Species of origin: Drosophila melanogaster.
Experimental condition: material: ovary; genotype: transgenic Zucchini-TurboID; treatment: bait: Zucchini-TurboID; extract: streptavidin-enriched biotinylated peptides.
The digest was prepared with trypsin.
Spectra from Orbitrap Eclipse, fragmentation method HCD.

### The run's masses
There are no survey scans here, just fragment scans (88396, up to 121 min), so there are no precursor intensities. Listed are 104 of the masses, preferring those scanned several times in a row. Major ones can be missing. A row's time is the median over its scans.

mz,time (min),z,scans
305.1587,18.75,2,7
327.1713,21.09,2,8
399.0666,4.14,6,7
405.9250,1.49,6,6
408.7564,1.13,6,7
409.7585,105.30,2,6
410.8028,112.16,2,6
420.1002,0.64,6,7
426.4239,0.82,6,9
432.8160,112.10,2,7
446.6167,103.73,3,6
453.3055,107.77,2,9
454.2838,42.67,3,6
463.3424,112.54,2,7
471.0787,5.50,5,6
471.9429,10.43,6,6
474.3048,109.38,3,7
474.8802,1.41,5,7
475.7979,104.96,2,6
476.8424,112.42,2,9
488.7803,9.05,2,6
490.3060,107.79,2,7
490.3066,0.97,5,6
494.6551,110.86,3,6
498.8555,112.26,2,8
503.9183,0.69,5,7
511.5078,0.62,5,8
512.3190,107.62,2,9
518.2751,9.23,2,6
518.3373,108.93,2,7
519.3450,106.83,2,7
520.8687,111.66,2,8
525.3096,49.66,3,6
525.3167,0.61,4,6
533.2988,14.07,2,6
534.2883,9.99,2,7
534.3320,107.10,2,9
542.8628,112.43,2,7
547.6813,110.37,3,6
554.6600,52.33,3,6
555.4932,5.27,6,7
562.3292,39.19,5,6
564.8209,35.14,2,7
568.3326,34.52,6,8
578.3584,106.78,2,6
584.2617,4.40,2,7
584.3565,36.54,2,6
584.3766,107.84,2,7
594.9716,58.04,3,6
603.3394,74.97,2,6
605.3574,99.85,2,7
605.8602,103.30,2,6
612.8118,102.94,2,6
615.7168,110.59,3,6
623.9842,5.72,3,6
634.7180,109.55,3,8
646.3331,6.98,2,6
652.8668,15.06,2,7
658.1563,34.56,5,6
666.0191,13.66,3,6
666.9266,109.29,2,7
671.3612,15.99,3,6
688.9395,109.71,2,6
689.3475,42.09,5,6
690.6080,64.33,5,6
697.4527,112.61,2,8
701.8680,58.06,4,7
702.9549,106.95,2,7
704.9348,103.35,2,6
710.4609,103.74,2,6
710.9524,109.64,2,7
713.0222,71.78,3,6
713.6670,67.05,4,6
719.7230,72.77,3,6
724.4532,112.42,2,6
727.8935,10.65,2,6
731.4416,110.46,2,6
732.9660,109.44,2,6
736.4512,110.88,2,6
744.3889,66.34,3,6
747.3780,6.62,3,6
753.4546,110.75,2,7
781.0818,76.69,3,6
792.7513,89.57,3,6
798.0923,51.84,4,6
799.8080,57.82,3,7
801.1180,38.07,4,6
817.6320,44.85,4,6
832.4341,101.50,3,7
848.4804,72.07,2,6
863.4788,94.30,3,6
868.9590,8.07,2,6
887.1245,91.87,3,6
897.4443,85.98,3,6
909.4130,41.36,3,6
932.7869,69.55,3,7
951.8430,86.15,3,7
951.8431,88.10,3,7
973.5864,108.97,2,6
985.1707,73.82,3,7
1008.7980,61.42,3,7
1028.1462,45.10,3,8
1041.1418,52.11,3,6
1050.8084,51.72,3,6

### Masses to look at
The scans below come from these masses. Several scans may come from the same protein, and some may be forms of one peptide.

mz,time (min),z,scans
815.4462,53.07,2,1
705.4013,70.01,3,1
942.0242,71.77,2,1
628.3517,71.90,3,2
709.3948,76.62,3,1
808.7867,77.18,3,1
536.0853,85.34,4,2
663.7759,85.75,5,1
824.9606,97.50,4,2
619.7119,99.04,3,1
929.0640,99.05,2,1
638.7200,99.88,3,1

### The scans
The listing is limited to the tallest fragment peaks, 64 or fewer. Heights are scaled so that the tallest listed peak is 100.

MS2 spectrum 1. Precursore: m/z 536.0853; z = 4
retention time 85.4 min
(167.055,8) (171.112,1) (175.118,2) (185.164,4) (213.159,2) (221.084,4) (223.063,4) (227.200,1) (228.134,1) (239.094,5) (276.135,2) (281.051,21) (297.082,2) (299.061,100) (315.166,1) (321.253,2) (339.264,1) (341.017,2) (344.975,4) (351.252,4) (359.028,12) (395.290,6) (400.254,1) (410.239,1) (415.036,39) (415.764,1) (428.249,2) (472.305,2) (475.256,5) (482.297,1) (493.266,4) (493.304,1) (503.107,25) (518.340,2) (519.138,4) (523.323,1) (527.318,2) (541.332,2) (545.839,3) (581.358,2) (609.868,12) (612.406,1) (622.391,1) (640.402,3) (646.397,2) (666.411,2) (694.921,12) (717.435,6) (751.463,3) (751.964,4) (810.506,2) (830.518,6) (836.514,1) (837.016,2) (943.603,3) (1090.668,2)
Sequence: LVSGLGLLGIGAFLLAQSKKR - firm
Marked peaks: {"175.118": "y1+", "185.164": "a2+", "213.159": "b2+", "228.134": "int(GLG)", "276.135": "int(GAF)", "315.166": "int(SGLG)", "415.764": "y7++", "472.305": "y8++", "518.340": "y4+", "527.318": "b6+", "545.839": "y9++", "581.358": "y10++", "609.868": "y11++", "612.406": "a7+", "622.391": "b7-H2O+", "640.402": "b7+", "646.397": "y5+", "666.411": "y12++", "694.921": "y13++", "717.435": "y6+", "751.463": "y14++", "751.964": "y14++ iso1", "810.506": "b9+", "830.518": "y7+", "836.514": "y16++", "837.016": "y16++ iso1", "943.603": "y8+", "1090.668": "y9+"}

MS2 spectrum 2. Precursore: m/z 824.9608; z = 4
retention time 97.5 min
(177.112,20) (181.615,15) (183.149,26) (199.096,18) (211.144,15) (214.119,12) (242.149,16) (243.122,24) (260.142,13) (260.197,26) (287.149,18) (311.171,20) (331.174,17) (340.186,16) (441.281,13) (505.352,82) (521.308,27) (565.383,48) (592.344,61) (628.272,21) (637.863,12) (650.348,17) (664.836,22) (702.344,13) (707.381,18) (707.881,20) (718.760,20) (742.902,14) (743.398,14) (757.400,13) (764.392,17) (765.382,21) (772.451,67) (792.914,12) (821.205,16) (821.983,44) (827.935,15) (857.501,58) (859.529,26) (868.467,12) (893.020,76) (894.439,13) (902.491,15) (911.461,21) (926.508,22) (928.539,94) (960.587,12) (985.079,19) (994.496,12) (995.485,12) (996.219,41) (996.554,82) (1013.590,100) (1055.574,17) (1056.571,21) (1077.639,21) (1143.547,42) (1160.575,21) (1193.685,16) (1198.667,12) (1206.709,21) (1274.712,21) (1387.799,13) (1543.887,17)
Sequence: (-17.03)-QAKPLENFTMKGLAAAVGVLGVARLADANFLK - firm
Marked peaks: {"183.149": "int(PL-CO)", "211.144": "int(PL)", "214.119": "int(AAA)", "242.149": "int(GLA)", "260.142": "int(MK)", "260.197": "y2+", "311.171": "b3+", "340.186": "int(PLE)", "521.308": "b5+", "592.344": "y5+", "637.863": "y12++", "650.348": "b6+", "664.836": "b12++", "702.344": "int(PLENFT)", "718.760": "y22+++", "764.392": "b7+", "772.451": "y15++", "821.983": "y16++", "827.935": "b16++", "857.501": "y17++", "868.467": "b17-H2O++", "893.020": "y18++", "894.439": "b8-NH3+", "902.491": "b27+++", "911.461": "b8+", "928.539": "y19++", "985.079": "y20++", "994.496": "b9-H2O+", "995.485": "b9-NH3+", "996.219": "y29+++", "996.554": "y29+++ iso1", "1013.590": "y21++", "1077.639": "y22++", "1143.547": "b10+", "1193.685": "y24++", "1274.712": "y12+", "1387.799": "y13+", "1543.887": "y15+"}

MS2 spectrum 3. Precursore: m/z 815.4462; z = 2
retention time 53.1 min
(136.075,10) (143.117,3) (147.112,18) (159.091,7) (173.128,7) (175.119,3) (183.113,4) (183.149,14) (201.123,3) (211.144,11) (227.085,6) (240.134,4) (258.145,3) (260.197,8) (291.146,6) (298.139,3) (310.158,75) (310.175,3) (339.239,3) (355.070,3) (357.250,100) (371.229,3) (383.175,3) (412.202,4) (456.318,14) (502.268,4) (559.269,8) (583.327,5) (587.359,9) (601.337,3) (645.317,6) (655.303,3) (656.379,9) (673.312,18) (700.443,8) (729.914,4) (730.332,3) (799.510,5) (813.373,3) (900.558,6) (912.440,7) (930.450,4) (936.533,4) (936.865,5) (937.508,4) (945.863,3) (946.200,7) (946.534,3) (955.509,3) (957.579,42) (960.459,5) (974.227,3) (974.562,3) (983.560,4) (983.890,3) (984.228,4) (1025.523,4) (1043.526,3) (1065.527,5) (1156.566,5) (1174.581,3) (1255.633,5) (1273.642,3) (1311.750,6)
Sequence: GGGFK(+226.08)GTVIMVPLK - good
Marked peaks: {"147.112": "y1+", "173.128": "int(TV-CO)", "183.113": "int(TV-H2O)", "183.149": "int(PL-CO)", "201.123": "int(TV)", "211.144": "int(PL)", "240.134": "int(GTV-H2O)", "258.145": "int(GTV)", "260.197": "y2+", "339.239": "y3-H2O+", "357.250": "y3+", "371.229": "int(GTVI)", "412.202": "int(K(+226.08)G)", "456.318": "y4+", "559.269": "int(GFK(+226.08))", "587.359": "y5+", "645.317": "a5+", "655.303": "b5-H2O+", "656.379": "y10++", "673.312": "b5+", "700.443": "y6+", "729.914": "y11++", "730.332": "b6+", "799.510": "y7+", "813.373": "b7-H2O+", "900.558": "y8+", "912.440": "b8-H2O+", "930.450": "b8+", "957.579": "y9+", "1025.523": "b9-H2O+", "1043.526": "b9+", "1156.566": "b10-H2O+", "1174.581": "b10+", "1255.633": "b11-H2O+", "1273.642": "b11+", "1311.750": "y10+"}

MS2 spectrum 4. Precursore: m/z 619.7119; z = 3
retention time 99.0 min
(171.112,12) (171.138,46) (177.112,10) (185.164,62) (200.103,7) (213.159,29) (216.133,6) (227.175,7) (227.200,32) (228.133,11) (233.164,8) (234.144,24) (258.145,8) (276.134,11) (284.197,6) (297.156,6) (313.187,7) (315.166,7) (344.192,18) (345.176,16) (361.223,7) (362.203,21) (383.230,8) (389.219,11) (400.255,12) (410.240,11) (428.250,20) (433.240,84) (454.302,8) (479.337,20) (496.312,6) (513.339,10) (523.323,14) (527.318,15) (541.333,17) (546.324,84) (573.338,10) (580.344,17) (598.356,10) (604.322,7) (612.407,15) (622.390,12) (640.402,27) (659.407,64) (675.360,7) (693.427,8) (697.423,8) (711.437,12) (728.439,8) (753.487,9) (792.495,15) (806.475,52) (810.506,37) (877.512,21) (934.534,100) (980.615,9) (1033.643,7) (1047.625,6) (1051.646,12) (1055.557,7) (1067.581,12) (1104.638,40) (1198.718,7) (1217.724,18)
Against scan 1, the neutral mass is about 284.20 Da lighter. Recurring here: that scan's b2+, b6+, b7+ and b9+. Shifted by that mass: scan 1's y4+ to 234.144 (y2+ here), y5+ to 362.203 (y3+ here), y6+ to 433.240 (y4+ here), y7+ to 546.324 (y5+ here), y8+ to 659.407 (y6+ here).
Sequence: LVSGLGLLGIGAFLLAQSK - firm
Marked peaks: {"171.112": "int(GL)", "185.164": "a2+", "200.103": "int(AQ)", "213.159": "b2+", "216.133": "y2-H2O+", "227.175": "int(LL)", "228.133": "int(GLG)", "234.144": "y2+", "258.145": "int(SGL)", "276.134": "int(GAF)", "284.197": "int(LGL)", "313.187": "int(LAQ)", "315.166": "int(SGLG)", "344.192": "y3-H2O+", "345.176": "y3-NH3+", "362.203": "y3+", "389.219": "int(IGAF)", "433.240": "y4+", "527.318": "b6+", "546.324": "y5+", "612.407": "a7+", "622.390": "b7-H2O+", "640.402": "b7+", "659.407": "y6+", "753.487": "b8+", "792.495": "b9-H2O+", "806.475": "y7+", "810.506": "b9+", "877.512": "y8+", "934.534": "y9+", "980.615": "b11+", "1033.643": "b12-H2O+", "1047.625": "y10+", "1051.646": "b12+", "1104.638": "y11+", "1198.718": "b13+", "1217.724": "y12+"}

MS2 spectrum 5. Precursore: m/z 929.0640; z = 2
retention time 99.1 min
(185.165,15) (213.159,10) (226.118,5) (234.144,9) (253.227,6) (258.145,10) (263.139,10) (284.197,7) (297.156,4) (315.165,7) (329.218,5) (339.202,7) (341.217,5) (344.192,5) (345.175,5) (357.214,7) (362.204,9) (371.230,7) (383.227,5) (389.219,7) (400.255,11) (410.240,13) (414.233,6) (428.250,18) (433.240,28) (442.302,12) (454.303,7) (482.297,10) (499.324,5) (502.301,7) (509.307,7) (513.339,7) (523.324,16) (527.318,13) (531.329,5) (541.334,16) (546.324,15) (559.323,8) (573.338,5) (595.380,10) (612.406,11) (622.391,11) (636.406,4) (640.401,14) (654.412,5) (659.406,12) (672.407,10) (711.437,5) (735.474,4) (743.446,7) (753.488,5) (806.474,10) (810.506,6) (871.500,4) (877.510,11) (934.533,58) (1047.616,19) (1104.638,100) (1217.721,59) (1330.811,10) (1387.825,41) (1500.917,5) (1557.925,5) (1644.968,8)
The same neutral mass as scan 4, at another charge and at about the same time. Shared peaks include scan 4's y5+, y6+, y7+, y8+, y9+, y10+, y11+ and y12+.
Sequence: LVSGLGLLGIGAFLLAQSK - firm
Marked peaks: {"185.165": "a2+", "213.159": "b2+", "234.144": "y2+", "258.145": "int(SGL)", "284.197": "int(LGL)", "315.165": "int(SGLG)", "329.218": "a4+", "339.202": "b4-H2O+", "341.217": "int(GLGL)", "344.192": "y3-H2O+", "345.175": "y3-NH3+", "357.214": "b4+", "362.204": "y3+", "389.219": "int(IGAF)", "433.240": "y4+", "499.324": "a6+", "509.307": "b6-H2O+", "527.318": "b6+", "546.324": "y5+", "612.406": "a7+", "622.391": "b7-H2O+", "640.401": "b7+", "659.406": "y6+", "735.474": "b8-H2O+", "753.488": "b8+", "806.474": "y7+", "810.506": "b9+", "877.510": "y8+", "934.533": "y9+", "1047.616": "y10+", "1104.638": "y11+", "1217.721": "y12+", "1330.811": "y13+", "1387.825": "y14+", "1500.917": "y15+", "1557.925": "y16+", "1644.968": "y17+"}

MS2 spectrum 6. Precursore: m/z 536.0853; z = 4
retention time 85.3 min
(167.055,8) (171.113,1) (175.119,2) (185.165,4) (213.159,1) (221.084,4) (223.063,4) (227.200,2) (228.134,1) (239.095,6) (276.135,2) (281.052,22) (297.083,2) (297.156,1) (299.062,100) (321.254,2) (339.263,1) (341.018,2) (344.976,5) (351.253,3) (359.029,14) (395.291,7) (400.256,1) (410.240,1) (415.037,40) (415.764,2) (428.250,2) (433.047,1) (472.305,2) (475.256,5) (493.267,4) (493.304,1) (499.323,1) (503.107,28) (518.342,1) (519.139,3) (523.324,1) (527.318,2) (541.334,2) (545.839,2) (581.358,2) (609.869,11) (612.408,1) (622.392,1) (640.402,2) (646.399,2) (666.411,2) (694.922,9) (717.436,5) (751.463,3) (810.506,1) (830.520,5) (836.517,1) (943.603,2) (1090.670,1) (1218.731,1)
Same precursor as scan 1 and at about the same time. Shared peaks include that scan's y9+, y9++, y10++, y11++, y12++, y13++, y14++ and y16++.
Sequence: LVSGLGLLGIGAFLLAQSKKR - firm
Marked peaks: {"175.119": "y1+", "185.165": "a2+", "213.159": "b2+", "415.764": "y7++", "472.305": "y8++", "499.323": "a6+", "518.342": "y4+", "527.318": "b6+", "545.839": "y9++", "581.358": "y10++", "609.869": "y11++", "612.408": "a7+", "622.392": "b7-H2O+", "640.402": "b7+", "646.399": "y5+", "666.411": "y12++", "694.922": "y13++", "717.436": "y6+", "751.463": "y14++", "810.506": "b9+", "830.520": "y7+", "836.517": "y16++", "943.603": "y8+", "1090.670": "y9+", "1218.731": "y11+"}

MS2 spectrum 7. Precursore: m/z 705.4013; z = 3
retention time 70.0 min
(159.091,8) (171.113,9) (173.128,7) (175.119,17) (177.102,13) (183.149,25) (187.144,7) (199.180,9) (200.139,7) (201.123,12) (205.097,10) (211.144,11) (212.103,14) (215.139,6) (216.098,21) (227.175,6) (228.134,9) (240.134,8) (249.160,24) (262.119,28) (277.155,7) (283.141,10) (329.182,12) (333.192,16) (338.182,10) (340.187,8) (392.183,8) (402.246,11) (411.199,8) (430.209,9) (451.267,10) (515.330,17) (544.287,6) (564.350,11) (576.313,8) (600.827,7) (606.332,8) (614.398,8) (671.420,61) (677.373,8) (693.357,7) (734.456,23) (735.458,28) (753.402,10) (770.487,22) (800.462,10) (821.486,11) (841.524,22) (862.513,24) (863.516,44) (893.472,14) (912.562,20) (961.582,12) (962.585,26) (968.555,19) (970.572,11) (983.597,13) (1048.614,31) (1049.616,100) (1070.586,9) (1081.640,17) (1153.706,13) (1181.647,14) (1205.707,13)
Sequence: PLENFTMKGLAAAVGVLGVAR - firm
Marked peaks: {"175.119": "y1+", "183.149": "a2+", "211.144": "b2+", "228.134": "int(AVG)", "340.187": "b3+", "402.246": "y4+", "515.330": "y5+", "614.398": "y6+", "671.420": "y7+", "770.487": "y8+", "841.524": "y9+", "912.562": "y10+", "983.597": "y11+", "1153.706": "y13+"}

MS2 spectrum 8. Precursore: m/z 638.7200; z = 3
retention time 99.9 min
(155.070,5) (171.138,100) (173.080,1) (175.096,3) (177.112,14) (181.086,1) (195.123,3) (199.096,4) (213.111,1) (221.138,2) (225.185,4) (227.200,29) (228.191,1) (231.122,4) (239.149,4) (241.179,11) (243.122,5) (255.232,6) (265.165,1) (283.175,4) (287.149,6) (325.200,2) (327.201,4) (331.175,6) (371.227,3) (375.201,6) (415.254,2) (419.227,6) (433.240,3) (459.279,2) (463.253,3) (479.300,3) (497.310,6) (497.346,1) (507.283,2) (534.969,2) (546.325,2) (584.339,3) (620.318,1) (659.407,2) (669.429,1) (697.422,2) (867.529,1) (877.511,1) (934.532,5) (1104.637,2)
Sequence: (+57.02)-LVSGLGLLGIGAFLLAQSK - tentative
Marked peaks: {"433.240": "y4+", "546.325": "y5+", "584.339": "b6+", "659.407": "y6+", "669.429": "a7+", "697.422": "b7+", "867.529": "b9+", "877.511": "y8+", "934.532": "y9+", "1104.637": "y11+"}

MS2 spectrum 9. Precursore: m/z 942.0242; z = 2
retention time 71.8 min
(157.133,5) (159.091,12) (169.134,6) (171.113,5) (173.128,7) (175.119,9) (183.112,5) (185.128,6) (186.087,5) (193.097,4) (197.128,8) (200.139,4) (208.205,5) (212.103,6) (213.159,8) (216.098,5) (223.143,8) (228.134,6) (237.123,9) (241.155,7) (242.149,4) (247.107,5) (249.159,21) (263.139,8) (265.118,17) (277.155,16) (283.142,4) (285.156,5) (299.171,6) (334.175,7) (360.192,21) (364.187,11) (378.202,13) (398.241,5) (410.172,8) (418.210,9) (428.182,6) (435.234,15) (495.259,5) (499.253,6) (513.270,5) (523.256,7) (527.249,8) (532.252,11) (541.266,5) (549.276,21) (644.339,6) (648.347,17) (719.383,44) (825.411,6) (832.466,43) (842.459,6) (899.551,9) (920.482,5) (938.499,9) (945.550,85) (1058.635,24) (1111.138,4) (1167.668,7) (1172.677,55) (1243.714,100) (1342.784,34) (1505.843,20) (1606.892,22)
Sequence: IYTYVANILIAVNPYR - firm
Marked peaks: {"157.133": "int(IA-CO)", "171.113": "int(VA)", "175.119": "y1+", "185.128": "int(IA)", "186.087": "int(AN)", "200.139": "int(NI-CO)", "212.103": "int(NP)", "228.134": "int(NI)", "237.123": "int(YT-CO)", "247.107": "int(YT-H2O)", "249.159": "a2+", "263.139": "int(YV)", "265.118": "int(YT)", "277.155": "b2+", "285.156": "int(VAN)", "299.171": "int(ANI)", "334.175": "int(YVA)", "360.192": "b3-H2O+", "364.187": "int(TYV)", "378.202": "b3+", "398.241": "int(VANI)", "410.172": "int(YTY-H2O)", "418.210": "y3-NH3+", "428.182": "int(YTY)", "435.234": "y3+", "513.270": "a4+", "523.256": "b4-H2O+", "527.249": "int(YTYV)", "532.252": "y4-NH3+", "541.266": "b4+", "549.276": "y4+", "648.347": "y5+", "719.383": "y6+", "825.411": "b7+", "832.466": "y7+", "920.482": "b8-H2O+", "938.499": "b8+", "945.550": "y8+", "1058.635": "y9+", "1172.677": "y10+", "1243.714": "y11+", "1342.784": "y12+", "1505.843": "y13+", "1606.892": "y14+"}

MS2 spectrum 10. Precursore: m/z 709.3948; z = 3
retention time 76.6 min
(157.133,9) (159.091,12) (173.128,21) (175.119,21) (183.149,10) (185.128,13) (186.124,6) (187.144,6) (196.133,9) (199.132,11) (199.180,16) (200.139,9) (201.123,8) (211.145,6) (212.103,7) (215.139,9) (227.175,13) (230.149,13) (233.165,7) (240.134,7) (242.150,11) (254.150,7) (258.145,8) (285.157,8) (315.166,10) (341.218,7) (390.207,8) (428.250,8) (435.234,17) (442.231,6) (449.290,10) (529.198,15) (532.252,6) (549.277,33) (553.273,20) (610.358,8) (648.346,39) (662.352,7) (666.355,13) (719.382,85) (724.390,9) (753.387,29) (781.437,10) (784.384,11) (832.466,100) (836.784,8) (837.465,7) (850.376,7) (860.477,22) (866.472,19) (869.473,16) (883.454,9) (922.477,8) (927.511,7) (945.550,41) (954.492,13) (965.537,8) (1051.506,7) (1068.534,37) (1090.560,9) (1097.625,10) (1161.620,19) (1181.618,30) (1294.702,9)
Compared with scan 9, this peptide measures about 243.13 Da heavier. Shared peaks include scan 9's y1+, y3+, y4+, y5+, y6+, y7+ and y8+. Moved by the same mass: that scan's b4+ to 784.384 (b6+ here), b7+ to 1068.534 (b9+ here), b8+ to 1181.618 (b10+ here).
Sequence: DKIYTYVANILIAVNPYR - firm
Marked peaks: {"157.133": "int(IA-CO)", "175.119": "y1+", "185.128": "int(IA)", "199.180": "int(IL-CO)", "212.103": "int(NP)", "227.175": "int(IL)", "285.157": "int(VAN)", "341.218": "int(NIL)", "435.234": "y3+", "442.231": "b7++", "532.252": "y4-NH3+", "549.277": "y4+", "648.346": "y5+", "719.382": "y6+", "784.384": "b6+", "832.466": "y7+", "837.465": "b15-H2O++", "883.454": "b7+", "945.550": "y8+", "954.492": "b8+", "1051.506": "b9-NH3+", "1068.534": "b9+", "1181.618": "b10+", "1294.702": "b11+"}

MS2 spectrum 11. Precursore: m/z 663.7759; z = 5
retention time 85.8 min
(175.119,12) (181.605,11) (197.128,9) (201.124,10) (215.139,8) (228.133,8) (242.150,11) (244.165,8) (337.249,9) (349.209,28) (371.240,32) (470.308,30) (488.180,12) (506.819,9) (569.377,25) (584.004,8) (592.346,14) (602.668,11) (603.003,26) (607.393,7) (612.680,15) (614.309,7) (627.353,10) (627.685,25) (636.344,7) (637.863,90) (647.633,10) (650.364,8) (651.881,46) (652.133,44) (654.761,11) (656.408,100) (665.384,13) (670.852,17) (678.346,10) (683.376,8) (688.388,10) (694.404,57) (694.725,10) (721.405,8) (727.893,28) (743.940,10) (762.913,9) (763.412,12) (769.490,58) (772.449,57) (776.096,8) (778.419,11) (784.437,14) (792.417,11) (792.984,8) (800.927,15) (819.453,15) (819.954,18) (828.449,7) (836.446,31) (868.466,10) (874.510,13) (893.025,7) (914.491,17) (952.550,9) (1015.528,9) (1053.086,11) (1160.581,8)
Sequence: QAKPLENFTMKGLAAAVGVLGVARLADANFLK picked at isotope +1 - good
Marked peaks: {"228.133": "int(AVG)", "242.150": "int(GLA)", "592.346": "y5+", "637.863": "y12++", "694.404": "y13++", "743.940": "y14++", "763.412": "b7-H2O+", "772.449": "y15++", "792.417": "b15-NH3++", "800.927": "b15++", "836.446": "b16++", "893.025": "y18++", "914.491": "b18++", "1160.581": "b10+"}

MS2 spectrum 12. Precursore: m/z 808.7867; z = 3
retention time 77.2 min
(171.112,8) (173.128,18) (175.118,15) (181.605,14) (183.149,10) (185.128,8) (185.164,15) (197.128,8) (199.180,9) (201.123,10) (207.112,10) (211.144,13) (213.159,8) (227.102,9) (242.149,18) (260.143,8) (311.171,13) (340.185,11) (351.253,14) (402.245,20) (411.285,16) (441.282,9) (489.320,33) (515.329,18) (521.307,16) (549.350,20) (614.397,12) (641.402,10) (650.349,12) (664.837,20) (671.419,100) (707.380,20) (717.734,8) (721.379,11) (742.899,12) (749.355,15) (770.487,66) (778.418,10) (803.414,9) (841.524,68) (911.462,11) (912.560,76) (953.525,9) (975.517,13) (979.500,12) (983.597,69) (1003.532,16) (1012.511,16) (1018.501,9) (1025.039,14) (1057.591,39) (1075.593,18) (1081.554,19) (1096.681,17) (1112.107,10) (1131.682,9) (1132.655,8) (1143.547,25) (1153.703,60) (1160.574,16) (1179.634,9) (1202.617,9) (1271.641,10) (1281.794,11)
Relative to scan 2, this peptide measures about 872.48 Da lighter. The peaks in common include scan 2's b3+, b5+, b6+, b8+, b10+ and b12++. Shifted by that mass, divided by the ion's charge: scan 2's y12+ to 402.245 (y4+ here), y13+ to 515.329 (y5+ here), y15+ to 671.419 (y7+ here), y22++ to 641.402 (y14++ here).
Sequence: (-17.03)-QAKPLENFTMKGLAAAVGVLGVAR - firm
Marked peaks: {"171.112": "int(GL)", "175.118": "y1+", "183.149": "int(PL-CO)", "185.128": "int(LA)", "185.164": "int(VL-CO)", "211.144": "int(PL)", "213.159": "int(VL)", "242.149": "int(GLA)", "260.143": "int(MK)", "311.171": "b3+", "340.185": "int(PLE)", "402.245": "y4+", "515.329": "y5+", "521.307": "b5+", "614.397": "y6+", "641.402": "y14++", "650.349": "b6+", "664.837": "b12++", "671.419": "y7+", "721.379": "b13++", "770.487": "y8+", "841.524": "y9+", "911.462": "b8+", "912.560": "y10+", "983.597": "y11+", "1003.532": "b20-NH3++", "1012.511": "b9+", "1057.591": "y21++", "1096.681": "y12+", "1143.547": "b10+", "1153.703": "y13+", "1271.641": "b11+", "1281.794": "y14+"}

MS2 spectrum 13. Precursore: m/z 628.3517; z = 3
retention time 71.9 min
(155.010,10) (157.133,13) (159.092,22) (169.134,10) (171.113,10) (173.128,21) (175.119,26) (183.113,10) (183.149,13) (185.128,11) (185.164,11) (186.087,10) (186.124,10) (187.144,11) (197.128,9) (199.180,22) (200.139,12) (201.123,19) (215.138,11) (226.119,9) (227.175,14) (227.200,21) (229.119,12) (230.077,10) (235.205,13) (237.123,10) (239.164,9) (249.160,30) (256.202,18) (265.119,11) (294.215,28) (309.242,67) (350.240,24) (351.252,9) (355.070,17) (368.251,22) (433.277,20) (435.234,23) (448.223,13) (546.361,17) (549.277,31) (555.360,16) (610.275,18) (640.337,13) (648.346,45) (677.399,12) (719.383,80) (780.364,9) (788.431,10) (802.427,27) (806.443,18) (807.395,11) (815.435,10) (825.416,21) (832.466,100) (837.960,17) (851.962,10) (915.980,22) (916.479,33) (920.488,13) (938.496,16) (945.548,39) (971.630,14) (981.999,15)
The same neutral mass as scan 9, at another charge and at about the same time. Recurring here: scan 9's b8+, y1+, y3+, y4+, y5+, y6+, y7+ and y8+.
Sequence: IYTYVANILIAVNPYR - good
Marked peaks: {"175.119": "y1+", "249.160": "a2+", "435.234": "y3+", "549.277": "y4+", "640.337": "b5+", "648.346": "y5+", "719.383": "y6+", "807.395": "b7-H2O+", "815.435": "y7-NH3+", "825.416": "b7+", "832.466": "y7+", "920.488": "b8-H2O+", "938.496": "b8+", "945.548": "y8+"}

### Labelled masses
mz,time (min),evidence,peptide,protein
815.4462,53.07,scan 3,GGGFK(+226.08)GTVIMVPLK,jar
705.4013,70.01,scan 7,PLENFTMKGLAAAVGVLGVAR,GEO09656p1 (Q8MZ28)
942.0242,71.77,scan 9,IYTYVANILIAVNPYR,jar
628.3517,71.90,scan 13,IYTYVANILIAVNPYR,jar
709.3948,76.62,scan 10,DKIYTYVANILIAVNPYR,jar
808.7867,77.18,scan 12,(-17.03)-QAKPLENFTMKGLAAAVGVLGVAR,GEO09656p1 (Q8MZ28)
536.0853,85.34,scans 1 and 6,LVSGLGLLGIGAFLLAQSKKR,GEO09656p1 (Q8MZ28)
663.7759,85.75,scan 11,QAKPLENFTMKGLAAAVGVLGVARLADANFLK picked at isotope +1,GEO09656p1 (Q8MZ28)
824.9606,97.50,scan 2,(-17.03)-QAKPLENFTMKGLAAAVGVLGVARLADANFLK,GEO09656p1 (Q8MZ28)
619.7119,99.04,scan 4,LVSGLGLLGIGAFLLAQSK,GEO09656p1 (Q8MZ28)
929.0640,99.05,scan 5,LVSGLGLLGIGAFLLAQSK,GEO09656p1 (Q8MZ28)
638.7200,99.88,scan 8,(+57.02)-LVSGLGLLGIGAFLLAQSK (only a guess),"GEO09656p1 (Q8MZ28), if the peptide is right"

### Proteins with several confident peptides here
- Scans 1, 2, 4, 5, 6, 7, 11 and 12: 5 peptides of GEO09656p1 (Dmel\CG31360, Q8MZ28). These scans cover residues 24-76 of its 98 residues. Scan 8 may belong here too.
- Scans 3, 9, 10 and 13: 3 peptides of Myosin heavy chain 95F (jar, Q01989). These scans cover residues 84-101 and 399-412 of its 1253 residues.